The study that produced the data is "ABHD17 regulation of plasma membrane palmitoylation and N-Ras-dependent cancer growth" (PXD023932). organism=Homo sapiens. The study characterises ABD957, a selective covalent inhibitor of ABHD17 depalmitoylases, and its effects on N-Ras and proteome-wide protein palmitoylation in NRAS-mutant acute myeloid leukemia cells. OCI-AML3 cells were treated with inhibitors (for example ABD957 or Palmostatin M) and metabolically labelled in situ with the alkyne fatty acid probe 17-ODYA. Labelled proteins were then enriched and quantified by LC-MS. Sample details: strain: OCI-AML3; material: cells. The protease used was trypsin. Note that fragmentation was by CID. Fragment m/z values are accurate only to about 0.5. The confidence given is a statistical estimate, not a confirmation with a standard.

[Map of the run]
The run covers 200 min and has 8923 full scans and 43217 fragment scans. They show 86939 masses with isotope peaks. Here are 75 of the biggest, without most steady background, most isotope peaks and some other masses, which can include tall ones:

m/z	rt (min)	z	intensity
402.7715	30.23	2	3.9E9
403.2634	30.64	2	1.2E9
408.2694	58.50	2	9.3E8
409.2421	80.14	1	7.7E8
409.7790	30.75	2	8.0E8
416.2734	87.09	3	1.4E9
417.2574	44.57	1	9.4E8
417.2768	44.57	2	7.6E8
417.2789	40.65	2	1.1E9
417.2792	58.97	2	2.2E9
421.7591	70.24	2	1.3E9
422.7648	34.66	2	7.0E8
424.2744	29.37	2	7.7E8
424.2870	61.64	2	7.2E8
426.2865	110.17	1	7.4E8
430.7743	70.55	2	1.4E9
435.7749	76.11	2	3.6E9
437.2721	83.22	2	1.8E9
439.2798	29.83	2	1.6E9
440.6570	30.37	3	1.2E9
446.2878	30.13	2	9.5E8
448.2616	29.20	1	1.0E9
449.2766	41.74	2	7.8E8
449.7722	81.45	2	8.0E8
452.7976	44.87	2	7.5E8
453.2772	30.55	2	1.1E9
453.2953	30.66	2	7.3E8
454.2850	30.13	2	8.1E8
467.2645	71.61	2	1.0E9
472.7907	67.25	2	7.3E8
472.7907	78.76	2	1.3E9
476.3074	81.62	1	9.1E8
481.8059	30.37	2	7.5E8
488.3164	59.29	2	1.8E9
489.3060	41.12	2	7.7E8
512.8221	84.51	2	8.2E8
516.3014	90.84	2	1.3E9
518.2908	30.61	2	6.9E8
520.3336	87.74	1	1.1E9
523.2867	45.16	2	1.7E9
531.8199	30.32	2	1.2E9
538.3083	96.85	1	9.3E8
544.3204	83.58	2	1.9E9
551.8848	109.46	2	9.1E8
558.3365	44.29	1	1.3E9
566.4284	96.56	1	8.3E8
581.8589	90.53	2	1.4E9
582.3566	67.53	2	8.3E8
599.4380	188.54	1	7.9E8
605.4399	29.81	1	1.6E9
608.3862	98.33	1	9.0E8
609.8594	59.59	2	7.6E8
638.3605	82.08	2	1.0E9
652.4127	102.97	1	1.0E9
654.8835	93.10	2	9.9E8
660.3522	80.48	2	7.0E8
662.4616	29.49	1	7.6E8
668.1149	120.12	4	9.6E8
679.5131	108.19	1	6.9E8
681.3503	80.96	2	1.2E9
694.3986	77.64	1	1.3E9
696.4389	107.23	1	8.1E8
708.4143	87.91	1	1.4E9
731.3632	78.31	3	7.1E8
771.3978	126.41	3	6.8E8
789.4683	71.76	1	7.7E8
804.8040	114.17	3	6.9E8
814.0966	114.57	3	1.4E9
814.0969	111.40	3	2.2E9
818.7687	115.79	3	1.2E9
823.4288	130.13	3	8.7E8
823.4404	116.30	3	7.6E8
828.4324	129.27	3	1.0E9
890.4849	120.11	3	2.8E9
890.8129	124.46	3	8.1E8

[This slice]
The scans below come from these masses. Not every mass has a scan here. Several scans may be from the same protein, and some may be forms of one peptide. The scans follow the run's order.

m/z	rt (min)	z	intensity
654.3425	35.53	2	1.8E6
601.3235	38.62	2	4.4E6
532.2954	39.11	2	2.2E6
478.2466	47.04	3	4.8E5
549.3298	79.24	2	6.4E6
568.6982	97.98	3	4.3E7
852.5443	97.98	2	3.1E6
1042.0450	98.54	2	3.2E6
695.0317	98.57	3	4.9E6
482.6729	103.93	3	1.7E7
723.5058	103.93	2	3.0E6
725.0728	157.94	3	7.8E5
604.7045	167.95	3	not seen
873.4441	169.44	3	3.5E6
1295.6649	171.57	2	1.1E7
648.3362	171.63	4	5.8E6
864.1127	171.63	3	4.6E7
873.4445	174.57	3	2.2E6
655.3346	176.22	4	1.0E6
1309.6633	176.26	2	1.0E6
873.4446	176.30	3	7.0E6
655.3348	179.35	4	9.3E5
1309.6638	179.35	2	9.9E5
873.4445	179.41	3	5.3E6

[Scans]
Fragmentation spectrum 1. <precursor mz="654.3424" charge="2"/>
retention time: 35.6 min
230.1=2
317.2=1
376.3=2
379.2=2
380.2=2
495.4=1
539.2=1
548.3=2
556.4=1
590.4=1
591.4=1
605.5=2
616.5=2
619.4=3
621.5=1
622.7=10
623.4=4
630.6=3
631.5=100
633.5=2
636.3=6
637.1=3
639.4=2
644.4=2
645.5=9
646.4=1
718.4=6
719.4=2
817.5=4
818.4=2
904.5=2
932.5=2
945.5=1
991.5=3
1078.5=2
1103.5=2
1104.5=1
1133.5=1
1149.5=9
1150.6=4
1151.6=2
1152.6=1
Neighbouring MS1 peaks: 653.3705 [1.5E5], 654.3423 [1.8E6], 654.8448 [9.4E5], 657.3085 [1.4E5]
Annotation:
- 631.5: b4
- 718.4: b5
- 817.5: b6
- 645.5: parent-H2O²⁺
- 719.4: b5 13C
- 818.4: b6 13C
Candidates, best first:
1. (+229.16)-TNSVSVDGGSR	95%
Source protein: Arf-GAP with SH3 domain, ANK repeat and PH domain-containing protein 2 (ASAP2, O43150)

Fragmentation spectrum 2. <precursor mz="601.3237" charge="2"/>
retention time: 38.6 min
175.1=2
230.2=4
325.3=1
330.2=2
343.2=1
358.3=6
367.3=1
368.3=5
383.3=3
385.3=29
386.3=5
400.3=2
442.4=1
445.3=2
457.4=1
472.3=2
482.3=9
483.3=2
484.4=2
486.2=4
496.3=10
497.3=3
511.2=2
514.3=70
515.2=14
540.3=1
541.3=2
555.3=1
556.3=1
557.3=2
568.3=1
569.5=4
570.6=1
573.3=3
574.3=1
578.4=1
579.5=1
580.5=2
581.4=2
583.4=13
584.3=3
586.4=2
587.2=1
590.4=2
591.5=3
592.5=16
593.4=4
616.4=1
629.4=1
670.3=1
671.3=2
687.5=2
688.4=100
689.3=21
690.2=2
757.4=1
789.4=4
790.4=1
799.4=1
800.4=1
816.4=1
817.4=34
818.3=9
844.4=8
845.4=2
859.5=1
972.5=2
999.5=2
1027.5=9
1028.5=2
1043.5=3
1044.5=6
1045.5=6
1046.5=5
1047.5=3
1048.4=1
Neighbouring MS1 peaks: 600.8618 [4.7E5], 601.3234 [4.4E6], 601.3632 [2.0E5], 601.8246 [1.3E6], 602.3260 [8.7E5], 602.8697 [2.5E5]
Annotation:
- 175.1: y1
- 385.3: y3
- 514.3: y4
- 844.4: y7
- 358.3: b1
- 573.3: b3
- 688.4: b4
- 817.4: b5
- 1027.5: b7
- 368.3: y3-NH3
- 496.3: y4-H2O
- 330.2: a1
- 789.4: a5
- 999.5: a7
- 592.5: parent-H2O²⁺
- 386.3: y3 13C
- 515.2: y4 13C
- 689.3: b4 13C
- 818.3: b5 13C
- 845.4: y7 13C
- 1028.5: b7 13C
Candidates, best first:
1. (+229.16)-QSQDEPLR	99%
Source protein: TAR DNA-binding protein 43 (TARDBP, Q13148)

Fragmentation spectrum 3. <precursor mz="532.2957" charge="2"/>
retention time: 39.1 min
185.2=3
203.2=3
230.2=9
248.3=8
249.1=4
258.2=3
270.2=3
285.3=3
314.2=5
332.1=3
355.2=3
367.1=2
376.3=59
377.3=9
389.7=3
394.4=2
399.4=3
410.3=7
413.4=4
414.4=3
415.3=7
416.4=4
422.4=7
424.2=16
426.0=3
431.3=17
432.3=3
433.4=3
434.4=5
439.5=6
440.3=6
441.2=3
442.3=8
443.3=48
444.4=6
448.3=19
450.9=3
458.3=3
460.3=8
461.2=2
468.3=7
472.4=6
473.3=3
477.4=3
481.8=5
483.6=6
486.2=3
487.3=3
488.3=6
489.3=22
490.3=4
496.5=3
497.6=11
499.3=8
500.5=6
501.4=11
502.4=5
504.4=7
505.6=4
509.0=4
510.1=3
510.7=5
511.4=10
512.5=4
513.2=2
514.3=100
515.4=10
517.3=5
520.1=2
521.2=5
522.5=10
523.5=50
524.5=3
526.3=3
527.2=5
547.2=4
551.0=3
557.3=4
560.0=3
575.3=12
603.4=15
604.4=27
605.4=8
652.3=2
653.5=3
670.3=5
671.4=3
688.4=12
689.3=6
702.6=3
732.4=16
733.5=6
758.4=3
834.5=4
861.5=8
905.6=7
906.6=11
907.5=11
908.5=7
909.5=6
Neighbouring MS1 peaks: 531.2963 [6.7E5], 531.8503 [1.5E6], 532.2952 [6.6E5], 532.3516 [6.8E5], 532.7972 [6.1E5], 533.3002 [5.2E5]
Annotation:
- 376.3: y1
- 489.3: y2
- 604.4: y3
- 732.4: y4
- 861.5: y5
- 431.3: y5²⁺
- 203.2: b2
- 332.1: b3
- 460.3: b4
- 575.3: b5
- 688.4: b6
- 472.4: y2-NH3
- 185.2: b2-H2O
- 314.2: b3-H2O
- 442.3: b4-H2O
- 557.3: b5-H2O
- 670.3: b6-H2O
- 523.5: parent-H2O²⁺
- 377.3: y1 13C
- 461.2: b4 13C
- 490.3: y2 13C
- 605.4: y3 13C
- 689.3: b6 13C
- 733.5: y4 13C
Candidates, best first:
1. TTEQDLK(+229.16)	99%
Source protein: TAR DNA-binding protein 43 (TARDBP, Q13148)

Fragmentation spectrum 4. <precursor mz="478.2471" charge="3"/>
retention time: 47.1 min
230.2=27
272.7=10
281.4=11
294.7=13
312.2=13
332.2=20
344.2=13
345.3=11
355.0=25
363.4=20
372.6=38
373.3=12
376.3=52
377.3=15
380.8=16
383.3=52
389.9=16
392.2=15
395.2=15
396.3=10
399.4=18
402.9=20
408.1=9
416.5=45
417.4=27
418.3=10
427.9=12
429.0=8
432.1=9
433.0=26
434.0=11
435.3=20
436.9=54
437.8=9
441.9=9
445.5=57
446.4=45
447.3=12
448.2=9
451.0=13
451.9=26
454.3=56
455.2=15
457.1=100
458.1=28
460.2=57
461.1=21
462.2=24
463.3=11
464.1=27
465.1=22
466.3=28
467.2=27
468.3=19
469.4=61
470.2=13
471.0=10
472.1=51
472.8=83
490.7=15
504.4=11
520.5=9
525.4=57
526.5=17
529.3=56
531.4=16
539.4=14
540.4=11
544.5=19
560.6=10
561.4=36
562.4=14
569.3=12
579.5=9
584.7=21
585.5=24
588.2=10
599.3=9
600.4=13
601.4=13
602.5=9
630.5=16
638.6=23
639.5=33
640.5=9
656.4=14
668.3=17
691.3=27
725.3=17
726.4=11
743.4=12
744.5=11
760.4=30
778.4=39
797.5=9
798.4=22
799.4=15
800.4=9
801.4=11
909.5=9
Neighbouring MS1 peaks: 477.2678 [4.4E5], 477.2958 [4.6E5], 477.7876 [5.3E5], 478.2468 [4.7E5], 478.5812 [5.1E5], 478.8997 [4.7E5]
Annotation:
- 460.2: y4
- 561.4: y5
- 281.4: y5²⁺
- 760.4: y7
- 380.8: y7²⁺
- 416.5: y8²⁺
- 372.6: b5²⁺
- 436.9: b6²⁺
- 461.1: y4 13C
- 562.4: y5 13C
Candidates, best first:
1. (+229.16)-EQDAAQTDGLR	90%
Source protein: Synaptopodin-2 (SYNPO2, Q9UMS6)

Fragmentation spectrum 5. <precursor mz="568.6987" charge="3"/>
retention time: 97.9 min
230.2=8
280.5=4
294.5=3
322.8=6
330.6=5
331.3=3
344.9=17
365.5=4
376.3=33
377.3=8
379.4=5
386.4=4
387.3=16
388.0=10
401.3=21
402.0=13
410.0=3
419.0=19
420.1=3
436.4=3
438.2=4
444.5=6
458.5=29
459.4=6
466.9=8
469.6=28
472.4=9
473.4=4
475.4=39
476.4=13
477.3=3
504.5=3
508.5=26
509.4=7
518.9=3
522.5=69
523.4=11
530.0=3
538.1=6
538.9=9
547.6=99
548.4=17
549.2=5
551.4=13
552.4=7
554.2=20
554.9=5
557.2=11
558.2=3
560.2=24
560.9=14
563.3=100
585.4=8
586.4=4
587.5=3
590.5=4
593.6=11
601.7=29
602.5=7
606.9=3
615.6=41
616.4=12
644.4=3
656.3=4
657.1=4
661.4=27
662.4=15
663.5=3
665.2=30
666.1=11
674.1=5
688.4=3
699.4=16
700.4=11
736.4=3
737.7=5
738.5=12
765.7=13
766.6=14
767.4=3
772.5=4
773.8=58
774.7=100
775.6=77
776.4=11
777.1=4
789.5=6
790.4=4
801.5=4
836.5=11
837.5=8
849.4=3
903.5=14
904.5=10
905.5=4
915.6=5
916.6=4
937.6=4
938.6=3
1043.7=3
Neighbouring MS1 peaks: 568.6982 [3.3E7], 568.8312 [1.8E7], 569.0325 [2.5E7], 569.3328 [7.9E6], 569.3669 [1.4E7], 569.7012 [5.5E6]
Annotation:
- 376.3: y1
- 475.4: y2
- 661.4: y3
- 789.5: y4
- 903.5: y5
- 688.4: b2
- 344.9: b2²⁺
- 801.5: b3
- 401.3: b3²⁺
- 915.6: b4
- 458.5: b4²⁺
- 1043.7: b5
- 522.5: b5²⁺
- 615.6: b6²⁺
- 665.2: b7²⁺
- 773.8: a3
- 377.3: y1 13C
- 476.4: y2 13C
- 662.4: y3 13C
- 904.5: y5 13C
Candidates, best first:
1. (+229.16)-K(+229.16)TINQWVK(+229.16)	99%
Source protein: Leukocyte elastase inhibitor (SERPINB1, P30740)

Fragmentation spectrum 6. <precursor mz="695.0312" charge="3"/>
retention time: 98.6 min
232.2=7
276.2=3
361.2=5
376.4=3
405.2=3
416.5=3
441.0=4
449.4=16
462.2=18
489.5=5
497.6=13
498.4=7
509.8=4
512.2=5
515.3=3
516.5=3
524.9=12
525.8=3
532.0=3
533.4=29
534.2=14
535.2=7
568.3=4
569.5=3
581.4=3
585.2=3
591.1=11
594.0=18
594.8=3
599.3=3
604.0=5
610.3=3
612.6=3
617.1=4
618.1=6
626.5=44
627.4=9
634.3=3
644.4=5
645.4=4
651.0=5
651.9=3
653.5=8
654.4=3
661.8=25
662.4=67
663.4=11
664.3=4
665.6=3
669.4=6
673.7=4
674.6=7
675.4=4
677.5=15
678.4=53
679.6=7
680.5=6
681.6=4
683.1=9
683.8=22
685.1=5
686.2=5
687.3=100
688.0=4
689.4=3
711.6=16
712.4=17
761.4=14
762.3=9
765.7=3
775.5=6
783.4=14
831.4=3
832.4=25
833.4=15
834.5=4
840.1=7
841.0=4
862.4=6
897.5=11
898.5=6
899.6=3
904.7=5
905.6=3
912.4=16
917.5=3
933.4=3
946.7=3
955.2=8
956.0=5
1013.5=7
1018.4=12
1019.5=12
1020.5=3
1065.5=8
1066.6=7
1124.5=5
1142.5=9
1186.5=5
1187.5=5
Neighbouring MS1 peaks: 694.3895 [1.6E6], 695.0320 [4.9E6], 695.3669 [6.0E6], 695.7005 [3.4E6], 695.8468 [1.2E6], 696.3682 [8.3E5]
Annotation:
- 276.2: y2
- 405.2: y3
- 662.4: y5
- 761.4: y6
- 832.4: y7
- 1018.4: y8
- 509.8: y8²⁺
- 1186.5: y10
- 594.0: y10²⁺
- 651.0: y11²⁺
- 568.3: b4
- 669.4: b5
- 783.4: b6
- 897.5: b7
- 449.4: b7²⁺
- 497.6: b8²⁺
- 1065.5: b9
- 533.4: b9²⁺
- 626.5: b10²⁺
- 661.8: b11²⁺
- 711.6: b12²⁺
- 955.2: b16²⁺
- 663.4: y5 13C
- 762.3: y6 13C
- 833.4: y7 13C
- 898.5: b7 13C
- 1187.5: y10 13C
Candidates, best first:
1. (+229.16)-APVATNNPAWAVQEETR	99%
Source protein: Sialic acid-binding Ig-like lectin 7 (SIGLEC7, Q9Y286)

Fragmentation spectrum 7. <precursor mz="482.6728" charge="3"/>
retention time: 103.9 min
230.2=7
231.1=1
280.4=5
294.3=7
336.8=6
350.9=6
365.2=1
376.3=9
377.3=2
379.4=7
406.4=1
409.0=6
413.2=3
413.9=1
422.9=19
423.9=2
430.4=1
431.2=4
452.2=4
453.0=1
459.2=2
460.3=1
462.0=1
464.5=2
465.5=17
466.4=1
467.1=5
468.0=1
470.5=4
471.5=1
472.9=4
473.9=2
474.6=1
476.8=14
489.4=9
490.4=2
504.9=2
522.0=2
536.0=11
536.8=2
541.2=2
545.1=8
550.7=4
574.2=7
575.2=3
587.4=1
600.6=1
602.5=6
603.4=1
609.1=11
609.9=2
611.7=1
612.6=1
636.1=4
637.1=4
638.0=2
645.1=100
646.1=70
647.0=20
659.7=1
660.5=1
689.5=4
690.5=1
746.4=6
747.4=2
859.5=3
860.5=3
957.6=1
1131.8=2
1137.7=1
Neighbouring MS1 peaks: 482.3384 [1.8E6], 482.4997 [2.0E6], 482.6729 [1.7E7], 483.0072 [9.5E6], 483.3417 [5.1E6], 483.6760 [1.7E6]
Annotation:
- 376.3: y1
- 489.4: y2
- 602.5: y3
- 689.5: y4
- 746.4: y5
- 859.5: y6
- 294.3: b1²⁺
- 350.9: b2²⁺
- 379.4: b3²⁺
- 422.9: b4²⁺
- 536.0: b6²⁺
- 470.5: b5-H2O²⁺
- 476.8: parent-H2O³⁺
- 377.3: y1 13C
- 490.4: y2 13C
- 603.4: y3 13C
- 690.5: y4 13C
- 747.4: y5 13C
Candidates, best first:
1. (+229.16)-K(+229.16)LGSLLK(+229.16)	99%
Source protein: Tumor necrosis factor receptor superfamily member 3 (LTBR, P36941)

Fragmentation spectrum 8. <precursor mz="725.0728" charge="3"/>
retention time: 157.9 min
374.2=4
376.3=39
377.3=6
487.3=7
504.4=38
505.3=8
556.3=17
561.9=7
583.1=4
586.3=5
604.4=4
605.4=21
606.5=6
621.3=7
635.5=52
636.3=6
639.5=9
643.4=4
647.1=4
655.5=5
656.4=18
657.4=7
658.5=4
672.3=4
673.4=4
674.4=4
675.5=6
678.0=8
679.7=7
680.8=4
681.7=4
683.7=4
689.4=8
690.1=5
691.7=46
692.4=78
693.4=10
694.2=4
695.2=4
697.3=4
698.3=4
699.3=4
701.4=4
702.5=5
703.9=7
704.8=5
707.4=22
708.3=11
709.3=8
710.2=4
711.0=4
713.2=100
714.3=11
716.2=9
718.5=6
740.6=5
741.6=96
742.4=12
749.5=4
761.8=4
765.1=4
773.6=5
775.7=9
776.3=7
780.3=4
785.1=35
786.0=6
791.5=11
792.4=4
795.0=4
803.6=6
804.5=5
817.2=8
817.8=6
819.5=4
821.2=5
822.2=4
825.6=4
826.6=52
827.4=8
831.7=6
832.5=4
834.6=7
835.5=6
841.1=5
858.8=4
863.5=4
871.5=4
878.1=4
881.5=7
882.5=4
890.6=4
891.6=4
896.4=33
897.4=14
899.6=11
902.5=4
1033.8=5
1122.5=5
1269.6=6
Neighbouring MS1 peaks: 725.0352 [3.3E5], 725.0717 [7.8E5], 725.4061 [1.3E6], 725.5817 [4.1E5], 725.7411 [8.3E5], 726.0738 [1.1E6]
Annotation:
- 376.3: y1
- 504.4: y2
- 605.4: y3
- 692.4: y4
- 791.5: y5
- 639.5: y9²⁺
- 826.6: y12²⁺
- 896.4: b5
- 1269.6: b8
- 635.5: b8²⁺
- 691.7: b9²⁺
- 741.6: b10²⁺
- 785.1: b11²⁺
- 899.6: b13²⁺
- 674.4: y4-H2O
- 377.3: y1 13C
- 505.3: y2 13C
- 606.5: y3 13C
- 693.4: y4 13C
- 792.4: y5 13C
- 897.4: b5 13C
Candidates, best first:
1. (+229.16)-T(+27.99)YNFLPEFLVSTQK(+229.16)	85%
2. anything else	15%
Source protein: Leukocyte elastase inhibitor (SERPINB1, P30740)

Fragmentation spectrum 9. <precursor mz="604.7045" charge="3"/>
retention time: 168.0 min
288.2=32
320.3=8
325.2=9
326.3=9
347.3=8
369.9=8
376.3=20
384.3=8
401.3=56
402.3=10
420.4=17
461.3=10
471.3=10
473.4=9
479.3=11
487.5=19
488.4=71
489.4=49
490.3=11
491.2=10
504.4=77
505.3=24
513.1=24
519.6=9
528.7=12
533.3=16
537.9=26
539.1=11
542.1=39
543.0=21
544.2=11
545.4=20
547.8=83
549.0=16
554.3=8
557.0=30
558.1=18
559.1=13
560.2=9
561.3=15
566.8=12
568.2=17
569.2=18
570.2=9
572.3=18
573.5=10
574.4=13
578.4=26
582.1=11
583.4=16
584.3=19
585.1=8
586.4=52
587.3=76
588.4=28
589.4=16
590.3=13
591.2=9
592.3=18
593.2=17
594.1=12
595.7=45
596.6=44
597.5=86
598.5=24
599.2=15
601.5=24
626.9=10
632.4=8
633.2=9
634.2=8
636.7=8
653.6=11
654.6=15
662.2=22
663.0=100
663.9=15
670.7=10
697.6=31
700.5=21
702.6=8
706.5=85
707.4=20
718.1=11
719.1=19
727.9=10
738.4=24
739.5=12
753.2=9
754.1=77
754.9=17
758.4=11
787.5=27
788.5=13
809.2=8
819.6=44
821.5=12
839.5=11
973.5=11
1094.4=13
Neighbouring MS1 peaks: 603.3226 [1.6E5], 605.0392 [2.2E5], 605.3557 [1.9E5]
Annotation:
- 288.2: y2
- 401.3: y3
- 488.4: y4
- 601.5: y5
- 700.5: y6
- 787.5: y7
- 973.5: y8
- 487.5: y8²⁺
- 537.9: y9²⁺
- 587.3: y10²⁺
- 471.3: b3
- 738.4: b6
- 369.9: b6²⁺
- 839.5: b7
- 420.4: b7²⁺
- 557.0: b9²⁺
- 663.0: b11²⁺
- 706.5: b12²⁺
- 819.6: b14²⁺
- 384.3: y3-NH3
- 821.5: b7-H2O
- 504.4: b8-H2O²⁺
- 547.8: b9-H2O²⁺
- 597.5: b10-H2O²⁺
- 697.6: b12-H2O²⁺
- 754.1: b13-H2O²⁺
- 402.3: y3 13C
- 739.5: b6 13C
- 788.5: y7 13C
Candidates, best first:
1. (+229.16)-AAVAPVTWSVISLLR	99%
Source protein: Calcium homeostasis modulator protein 2 (CALHM2, Q9HA72)

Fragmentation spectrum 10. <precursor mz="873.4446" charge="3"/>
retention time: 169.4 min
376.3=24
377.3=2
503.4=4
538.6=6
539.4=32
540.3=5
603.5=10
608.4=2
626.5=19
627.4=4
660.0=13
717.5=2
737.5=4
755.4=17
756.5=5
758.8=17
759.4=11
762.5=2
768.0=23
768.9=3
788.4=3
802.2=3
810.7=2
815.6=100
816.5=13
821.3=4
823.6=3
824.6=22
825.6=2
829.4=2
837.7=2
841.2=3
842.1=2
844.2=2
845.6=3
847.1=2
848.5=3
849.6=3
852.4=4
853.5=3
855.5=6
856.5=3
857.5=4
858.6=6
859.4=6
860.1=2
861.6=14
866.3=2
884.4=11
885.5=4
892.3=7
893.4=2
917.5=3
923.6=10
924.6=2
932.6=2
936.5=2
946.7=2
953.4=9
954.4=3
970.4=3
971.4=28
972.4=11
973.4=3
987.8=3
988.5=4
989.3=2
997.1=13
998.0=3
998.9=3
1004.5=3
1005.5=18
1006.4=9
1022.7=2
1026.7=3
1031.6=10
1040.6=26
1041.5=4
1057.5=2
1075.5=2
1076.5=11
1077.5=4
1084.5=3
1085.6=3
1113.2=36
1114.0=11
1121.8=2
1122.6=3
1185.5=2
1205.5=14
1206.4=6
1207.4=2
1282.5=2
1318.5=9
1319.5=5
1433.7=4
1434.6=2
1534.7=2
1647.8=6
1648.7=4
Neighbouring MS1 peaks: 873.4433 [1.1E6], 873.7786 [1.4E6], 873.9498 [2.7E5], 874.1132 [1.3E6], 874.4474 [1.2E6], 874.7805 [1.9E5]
Annotation:
- 376.3: y1
- 539.4: y2
- 626.5: y3
- 755.4: y4
- 884.4: y5
- 971.4: y6
- 1084.5: y7
- 1185.5: y8
- 821.3: b5
- 892.3: b6
- 1005.5: b7
- 1076.5: b8
- 1205.5: b9
- 603.5: b9²⁺
- 1318.5: b10
- 660.0: b10²⁺
- 1433.7: b11
- 1534.7: b12
- 768.0: b12²⁺
- 1647.8: b13
- 824.6: b13²⁺
- 997.1: b16²⁺
- 1040.6: b17²⁺
- 953.4: y6-H2O
- 758.8: b12-H2O²⁺
- 815.6: b13-H2O²⁺
- 923.6: b15-H2O²⁺
- 1031.6: b17-H2O²⁺
- 1113.2: b18-H2O²⁺
- 377.3: y1 13C
- 540.3: y2 13C
- 627.4: y3 13C
- 756.5: y4 13C
- 885.5: y5 13C
- 893.4: b6 13C
- 972.4: y6 13C
- 1006.4: b7 13C
- 1077.5: b8 13C
- 1206.4: b9 13C
- 1319.5: b10 13C
- 1434.6: b11 13C
- 1648.7: b13 13C
Candidates, best first:
1. (+229.16)-T(+27.99)AFDEAIAELDTLSEESYK(+229.16)	80%
2. anything else	20%
Source protein: 14-3-3 protein zeta/delta (YWHAZ, P63104), if the peptide is right

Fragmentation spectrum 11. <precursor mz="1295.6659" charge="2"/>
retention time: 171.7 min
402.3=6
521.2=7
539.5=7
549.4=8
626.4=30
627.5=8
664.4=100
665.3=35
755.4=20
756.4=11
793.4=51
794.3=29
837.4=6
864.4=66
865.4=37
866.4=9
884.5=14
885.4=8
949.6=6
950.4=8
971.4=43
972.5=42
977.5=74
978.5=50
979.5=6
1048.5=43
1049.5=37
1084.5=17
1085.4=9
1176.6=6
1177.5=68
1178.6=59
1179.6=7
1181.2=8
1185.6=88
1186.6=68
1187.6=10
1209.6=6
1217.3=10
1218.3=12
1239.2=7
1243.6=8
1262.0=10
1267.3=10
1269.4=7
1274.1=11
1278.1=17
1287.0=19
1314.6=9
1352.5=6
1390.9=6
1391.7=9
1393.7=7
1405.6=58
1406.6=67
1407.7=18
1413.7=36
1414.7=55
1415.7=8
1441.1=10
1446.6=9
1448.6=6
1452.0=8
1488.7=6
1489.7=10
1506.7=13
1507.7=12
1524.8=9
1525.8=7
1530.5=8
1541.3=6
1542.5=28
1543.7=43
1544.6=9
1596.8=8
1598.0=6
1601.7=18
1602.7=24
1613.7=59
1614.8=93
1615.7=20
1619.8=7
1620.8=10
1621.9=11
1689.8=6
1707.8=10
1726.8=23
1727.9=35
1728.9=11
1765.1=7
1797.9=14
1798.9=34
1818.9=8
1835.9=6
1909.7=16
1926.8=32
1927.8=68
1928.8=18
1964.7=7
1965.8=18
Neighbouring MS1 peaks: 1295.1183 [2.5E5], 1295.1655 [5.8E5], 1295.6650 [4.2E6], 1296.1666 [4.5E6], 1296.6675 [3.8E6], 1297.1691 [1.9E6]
Annotation:
- 539.5: y2
- 626.4: y3
- 755.4: y4
- 884.5: y5
- 971.4: y6
- 1084.5: y7
- 1185.6: y8
- 1413.7: y10
- 1613.7: y12
- 1726.8: y13
- 1797.9: y14
- 1926.8: y15
- 402.3: b2
- 549.4: b3
- 664.4: b4
- 793.4: b5
- 864.4: b6
- 977.5: b7
- 1048.5: b8
- 1177.5: b9
- 1405.6: b11
- 1506.7: b12
- 1619.8: b13
- 1835.9: b15
- 1524.8: y11-H2O
- 1596.8: y12-NH3
- 1488.7: b12-H2O
- 1601.7: b13-H2O
- 1689.8: b14-NH3
- 949.6: a7
- 627.5: y3 13C
- 665.3: b4 13C
- 756.4: y4 13C
- 794.3: b5 13C
- 865.4: b6 13C
- 885.4: y5 13C
- 978.5: b7 13C
- 1085.4: y7 13C
- 1178.6: b9 13C
- 1186.6: y8 13C
- 1507.7: b12 13C
- 1525.8: y11-H2O 13C
Candidates, best first:
1. (+229.16)-TAFDEAIAELDTLSEESYK(+229.16)	99%
Source protein: 14-3-3 protein zeta/delta (YWHAZ, P63104)

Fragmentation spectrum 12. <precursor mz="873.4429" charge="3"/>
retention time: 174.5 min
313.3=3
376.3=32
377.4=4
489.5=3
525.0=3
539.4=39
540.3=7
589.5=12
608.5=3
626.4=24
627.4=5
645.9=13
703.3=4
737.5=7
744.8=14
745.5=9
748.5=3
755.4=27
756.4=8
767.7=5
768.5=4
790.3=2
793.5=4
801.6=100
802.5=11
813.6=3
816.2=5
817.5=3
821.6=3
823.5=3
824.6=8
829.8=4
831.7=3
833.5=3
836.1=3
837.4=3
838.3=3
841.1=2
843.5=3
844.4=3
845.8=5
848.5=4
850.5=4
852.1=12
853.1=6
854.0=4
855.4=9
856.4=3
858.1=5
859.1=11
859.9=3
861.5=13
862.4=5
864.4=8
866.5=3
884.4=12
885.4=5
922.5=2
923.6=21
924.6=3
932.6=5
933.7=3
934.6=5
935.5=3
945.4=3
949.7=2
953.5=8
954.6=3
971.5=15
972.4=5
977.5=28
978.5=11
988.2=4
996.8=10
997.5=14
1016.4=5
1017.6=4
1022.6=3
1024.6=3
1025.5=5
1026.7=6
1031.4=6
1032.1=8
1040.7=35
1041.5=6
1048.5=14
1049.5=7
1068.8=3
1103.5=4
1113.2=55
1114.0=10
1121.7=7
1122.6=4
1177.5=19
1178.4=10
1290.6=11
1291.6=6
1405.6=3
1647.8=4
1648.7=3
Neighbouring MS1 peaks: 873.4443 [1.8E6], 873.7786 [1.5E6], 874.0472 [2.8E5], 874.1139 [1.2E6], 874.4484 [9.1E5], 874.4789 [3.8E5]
Against scan 11, the neutral mass is about 27.99 Da heavier. Recurring here: scan 11's b8, b9, b11, y2, y3, y4, y5 and y6. Shifted by that mass: scan 11's b13 to 1647.8.
Annotation:
- 376.3: y1
- 539.4: y2
- 626.4: y3
- 755.4: y4
- 884.4: y5
- 971.5: y6
- 821.6: y12²⁺
- 864.4: b6
- 977.5: b7
- 1048.5: b8
- 1177.5: b9
- 589.5: b9²⁺
- 1290.6: b10
- 645.9: b10²⁺
- 1405.6: b11
- 703.3: b11²⁺
- 1647.8: b13
- 996.8: b16²⁺
- 1040.7: b17²⁺
- 737.5: y4-H2O
- 866.5: y5-H2O
- 953.5: y6-H2O
- 859.1: b14-H2O²⁺
- 923.6: b15-H2O²⁺
- 1113.2: b18-H2O²⁺
- 377.4: y1 13C
- 540.3: y2 13C
- 627.4: y3 13C
- 756.4: y4 13C
- 885.4: y5 13C
- 954.6: y6-H2O 13C
- 972.4: y6 13C
- 978.5: b7 13C
- 1049.5: b8 13C
- 1178.4: b9 13C
- 1291.6: b10 13C
- 1648.7: b13 13C
Candidates, best first:
1. (+229.16)-TAFDEAIAELDT(+27.99)LSEESYK(+229.16)	90%
Source protein: 14-3-3 protein zeta/delta (YWHAZ, P63104)

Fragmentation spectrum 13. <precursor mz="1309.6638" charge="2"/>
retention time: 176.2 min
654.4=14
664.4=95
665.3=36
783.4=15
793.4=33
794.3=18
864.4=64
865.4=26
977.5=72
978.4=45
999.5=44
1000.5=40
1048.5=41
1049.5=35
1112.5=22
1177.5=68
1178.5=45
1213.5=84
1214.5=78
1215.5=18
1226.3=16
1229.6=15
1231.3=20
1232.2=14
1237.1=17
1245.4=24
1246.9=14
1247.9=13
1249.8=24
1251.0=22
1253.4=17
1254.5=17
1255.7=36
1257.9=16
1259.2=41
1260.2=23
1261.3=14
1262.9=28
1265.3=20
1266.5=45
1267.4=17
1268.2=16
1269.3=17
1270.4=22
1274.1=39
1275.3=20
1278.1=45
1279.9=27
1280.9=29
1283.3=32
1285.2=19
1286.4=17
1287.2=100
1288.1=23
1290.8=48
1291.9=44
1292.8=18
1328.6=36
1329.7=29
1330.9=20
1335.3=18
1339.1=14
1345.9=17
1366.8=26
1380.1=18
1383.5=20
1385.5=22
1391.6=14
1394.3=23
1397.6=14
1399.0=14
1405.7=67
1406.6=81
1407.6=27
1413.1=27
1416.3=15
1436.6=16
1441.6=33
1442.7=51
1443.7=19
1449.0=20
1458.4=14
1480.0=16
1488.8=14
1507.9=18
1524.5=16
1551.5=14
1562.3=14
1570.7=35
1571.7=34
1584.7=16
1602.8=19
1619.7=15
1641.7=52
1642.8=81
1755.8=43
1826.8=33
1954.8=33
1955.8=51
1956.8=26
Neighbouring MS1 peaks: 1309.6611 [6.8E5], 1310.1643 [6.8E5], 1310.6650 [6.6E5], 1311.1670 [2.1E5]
The same neutral mass as scan 12, in a different charge state, but 2 min later. A modification may sit on another residue here, which would move the fragments between the two sites. Recurring here: that scan's b6, b7, b8, b9, b10 and b11.
Annotation:
- 654.4: y3
- 783.4: y4
- 999.5: y6
- 1112.5: y7
- 1213.5: y8
- 1328.6: y9
- 1441.6: y10
- 1570.7: y11
- 1641.7: y12
- 1954.8: y15
- 664.4: b4
- 793.4: b5
- 864.4: b6
- 977.5: b7
- 1048.5: b8
- 1177.5: b9
- 1290.8: b10
- 1405.7: b11
- 1619.7: b13
- 1488.8: b12-H2O
- 665.3: b4 13C
- 794.3: b5 13C
- 865.4: b6 13C
- 978.4: b7 13C
- 1178.5: b9 13C
- 1214.5: y8 13C
- 1291.9: b10 13C
- 1329.7: y9 13C
- 1571.7: y11 13C
Candidates, best first:
1. (+229.16)-TAFDEAIAELDTLSEES(+27.99)YK(+229.16)	85%
2. anything else	15%
Source protein: 14-3-3 protein zeta/delta (YWHAZ, P63104)

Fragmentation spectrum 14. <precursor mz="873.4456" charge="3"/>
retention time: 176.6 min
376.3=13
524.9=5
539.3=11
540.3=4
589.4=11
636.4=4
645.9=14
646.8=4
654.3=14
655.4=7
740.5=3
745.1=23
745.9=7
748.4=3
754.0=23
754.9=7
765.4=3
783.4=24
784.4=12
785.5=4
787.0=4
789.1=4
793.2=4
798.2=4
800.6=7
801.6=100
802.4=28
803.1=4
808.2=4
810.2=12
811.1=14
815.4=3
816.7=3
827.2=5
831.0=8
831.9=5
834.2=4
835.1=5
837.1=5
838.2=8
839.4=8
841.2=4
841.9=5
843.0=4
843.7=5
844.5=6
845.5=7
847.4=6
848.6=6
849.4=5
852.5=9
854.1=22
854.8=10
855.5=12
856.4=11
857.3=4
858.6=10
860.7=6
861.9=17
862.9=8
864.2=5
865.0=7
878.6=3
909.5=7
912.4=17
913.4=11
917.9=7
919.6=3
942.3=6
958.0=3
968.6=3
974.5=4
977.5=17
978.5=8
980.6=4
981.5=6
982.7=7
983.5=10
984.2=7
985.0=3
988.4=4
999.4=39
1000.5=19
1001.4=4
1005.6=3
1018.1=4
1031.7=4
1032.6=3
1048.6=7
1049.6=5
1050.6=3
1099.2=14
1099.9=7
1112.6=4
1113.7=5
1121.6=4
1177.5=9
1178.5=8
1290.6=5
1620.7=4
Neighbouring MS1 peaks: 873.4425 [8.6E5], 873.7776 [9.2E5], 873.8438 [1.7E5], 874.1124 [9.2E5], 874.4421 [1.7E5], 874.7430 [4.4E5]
Same neutral mass as scan 13, in a different charge state and at about the same time. The peaks in common include that scan's b7, b8, b9, b10, y3, y4, y6 and y7.
Annotation:
- 376.3: y1
- 539.3: y2
- 654.3: y3
- 783.4: y4
- 912.4: y5
- 999.4: y6
- 1112.6: y7
- 977.5: b7
- 1048.6: b8
- 1177.5: b9
- 589.4: b9²⁺
- 1290.6: b10
- 645.9: b10²⁺
- 754.0: b12²⁺
- 810.2: b13²⁺
- 854.1: b14²⁺
- 983.5: b16²⁺
- 981.5: y6-H2O
- 745.1: b12-H2O²⁺
- 801.6: b13-H2O²⁺
- 540.3: y2 13C
- 655.4: y3 13C
- 784.4: y4 13C
- 978.5: b7 13C
- 1000.5: y6 13C
- 1049.6: b8 13C
- 1178.5: b9 13C
Candidates, best first:
1. (+229.16)-TAFDEAIAELDTLSEES(+27.99)YK(+229.16)	90%
Source protein: 14-3-3 protein zeta/delta (YWHAZ, P63104)

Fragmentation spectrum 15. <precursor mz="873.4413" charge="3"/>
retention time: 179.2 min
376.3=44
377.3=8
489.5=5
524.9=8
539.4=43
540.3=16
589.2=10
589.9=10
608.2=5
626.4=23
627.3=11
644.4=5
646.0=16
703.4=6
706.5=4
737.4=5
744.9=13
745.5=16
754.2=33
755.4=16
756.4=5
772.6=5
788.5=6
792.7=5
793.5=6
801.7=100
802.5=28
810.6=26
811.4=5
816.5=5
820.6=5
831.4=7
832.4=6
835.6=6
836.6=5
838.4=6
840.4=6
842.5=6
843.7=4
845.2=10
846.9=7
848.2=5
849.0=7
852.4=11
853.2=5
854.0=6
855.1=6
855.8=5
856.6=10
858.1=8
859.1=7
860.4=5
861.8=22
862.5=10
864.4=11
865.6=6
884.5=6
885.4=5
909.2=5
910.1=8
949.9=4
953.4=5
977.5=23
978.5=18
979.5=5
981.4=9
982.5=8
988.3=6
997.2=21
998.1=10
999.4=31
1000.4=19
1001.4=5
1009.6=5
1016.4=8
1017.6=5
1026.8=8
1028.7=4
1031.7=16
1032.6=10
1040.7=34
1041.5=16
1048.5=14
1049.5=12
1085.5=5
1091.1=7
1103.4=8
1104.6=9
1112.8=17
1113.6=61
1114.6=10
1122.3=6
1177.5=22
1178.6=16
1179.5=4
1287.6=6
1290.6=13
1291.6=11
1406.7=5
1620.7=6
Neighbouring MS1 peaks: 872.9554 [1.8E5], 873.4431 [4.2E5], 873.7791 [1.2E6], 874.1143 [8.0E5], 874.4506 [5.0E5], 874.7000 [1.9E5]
Same precursor as scan 12, but 5 min later. A modification may sit on another residue here, which would move the fragments between the two sites. The peaks in common include that scan's b10²⁺, b11²⁺, b16²⁺, b17²⁺, y1, y2, y3 and y5.
Annotation:
- 376.3: y1
- 539.4: y2
- 626.4: y3
- 884.5: y5
- 999.4: y6
- 793.5: b5
- 864.4: b6
- 977.5: b7
- 1048.5: b8
- 1177.5: b9
- 589.2: b9²⁺
- 1290.6: b10
- 646.0: b10²⁺
- 703.4: b11²⁺
- 754.2: b12²⁺
- 810.6: b13²⁺
- 997.2: b16²⁺
- 1040.7: b17²⁺
- 737.4: y4-H2O
- 981.4: y6-H2O
- 744.9: b12-H2O²⁺
- 801.7: b13-H2O²⁺
- 1031.7: b17-H2O²⁺
- 377.3: y1 13C
- 540.3: y2 13C
- 627.3: y3 13C
- 865.6: b6 13C
- 978.5: b7 13C
- 1000.4: y6 13C
- 1178.6: b9 13C
- 1291.6: b10 13C
Candidates, best first:
1. (+229.16)-TAFDEAIAELDTLS(+27.99)EESYK(+229.16)	90%
Source protein: 14-3-3 protein zeta/delta (YWHAZ, P63104)

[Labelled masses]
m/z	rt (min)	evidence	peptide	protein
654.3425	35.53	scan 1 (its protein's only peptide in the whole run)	(+229.16)-TNSVSVDGGSR	ASAP2 (rests on one peptide)
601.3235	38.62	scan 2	(+229.16)-QSQDEPLR	TARDBP
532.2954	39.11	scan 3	TTEQDLK(+229.16)	TARDBP
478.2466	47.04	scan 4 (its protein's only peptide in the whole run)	(+229.16)-EQDAAQTDGLR	SYNPO2 (rests on one peptide)
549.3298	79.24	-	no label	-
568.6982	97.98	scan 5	(+229.16)-K(+229.16)TINQWVK(+229.16)	SERPINB1
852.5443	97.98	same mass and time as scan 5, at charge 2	(+229.16)-K(+229.16)TINQWVK(+229.16)	SERPINB1
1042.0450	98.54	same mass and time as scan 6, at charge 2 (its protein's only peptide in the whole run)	(+229.16)-APVATNNPAWAVQEETR	SIGLEC7 (rests on one peptide)
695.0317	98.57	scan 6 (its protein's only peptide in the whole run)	(+229.16)-APVATNNPAWAVQEETR	SIGLEC7 (rests on one peptide)
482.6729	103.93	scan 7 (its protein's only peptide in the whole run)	(+229.16)-K(+229.16)LGSLLK(+229.16)	LTBR (rests on one peptide)
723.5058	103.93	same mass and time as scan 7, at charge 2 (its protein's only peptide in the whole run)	(+229.16)-K(+229.16)LGSLLK(+229.16)	LTBR (rests on one peptide)
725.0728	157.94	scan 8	(+229.16)-T(+27.99)YNFLPEFLVSTQK(+229.16)	SERPINB1
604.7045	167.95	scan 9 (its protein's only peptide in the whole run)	(+229.16)-AAVAPVTWSVISLLR	CALHM2 (rests on one peptide)
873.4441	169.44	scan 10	(+229.16)-T(+27.99)AFDEAIAELDTLSEESYK(+229.16) (uncertain)	YWHAZ, if the peptide is right
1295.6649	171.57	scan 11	(+229.16)-TAFDEAIAELDTLSEESYK(+229.16)	YWHAZ
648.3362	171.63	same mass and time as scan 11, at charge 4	(+229.16)-TAFDEAIAELDTLSEESYK(+229.16)	YWHAZ
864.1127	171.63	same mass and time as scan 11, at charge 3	(+229.16)-TAFDEAIAELDTLSEESYK(+229.16)	YWHAZ
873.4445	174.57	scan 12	(+229.16)-TAFDEAIAELDT(+27.99)LSEESYK(+229.16)	YWHAZ
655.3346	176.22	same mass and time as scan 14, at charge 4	(+229.16)-TAFDEAIAELDTLSEES(+27.99)YK(+229.16)	YWHAZ
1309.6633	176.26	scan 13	(+229.16)-TAFDEAIAELDTLSEES(+27.99)YK(+229.16)	YWHAZ
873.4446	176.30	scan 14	(+229.16)-TAFDEAIAELDTLSEES(+27.99)YK(+229.16)	YWHAZ
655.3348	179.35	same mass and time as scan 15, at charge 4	(+229.16)-TAFDEAIAELDTLS(+27.99)EESYK(+229.16)	YWHAZ
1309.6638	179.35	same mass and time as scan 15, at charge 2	(+229.16)-TAFDEAIAELDTLS(+27.99)EESYK(+229.16)	YWHAZ
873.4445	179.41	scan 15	(+229.16)-TAFDEAIAELDTLS(+27.99)EESYK(+229.16)	YWHAZ

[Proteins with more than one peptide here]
- Scans 2 and 3: 2 peptides of TAR DNA-binding protein 43 (TARDBP, Q13148). These scans cover residues 115-121 and 182-189 of its 414 residues.
- Scans 5 and 8: 2 peptides of Leukocyte elastase inhibitor (SERPINB1, P30740). These scans cover residues 97-110 and 130-137 of its 379 residues.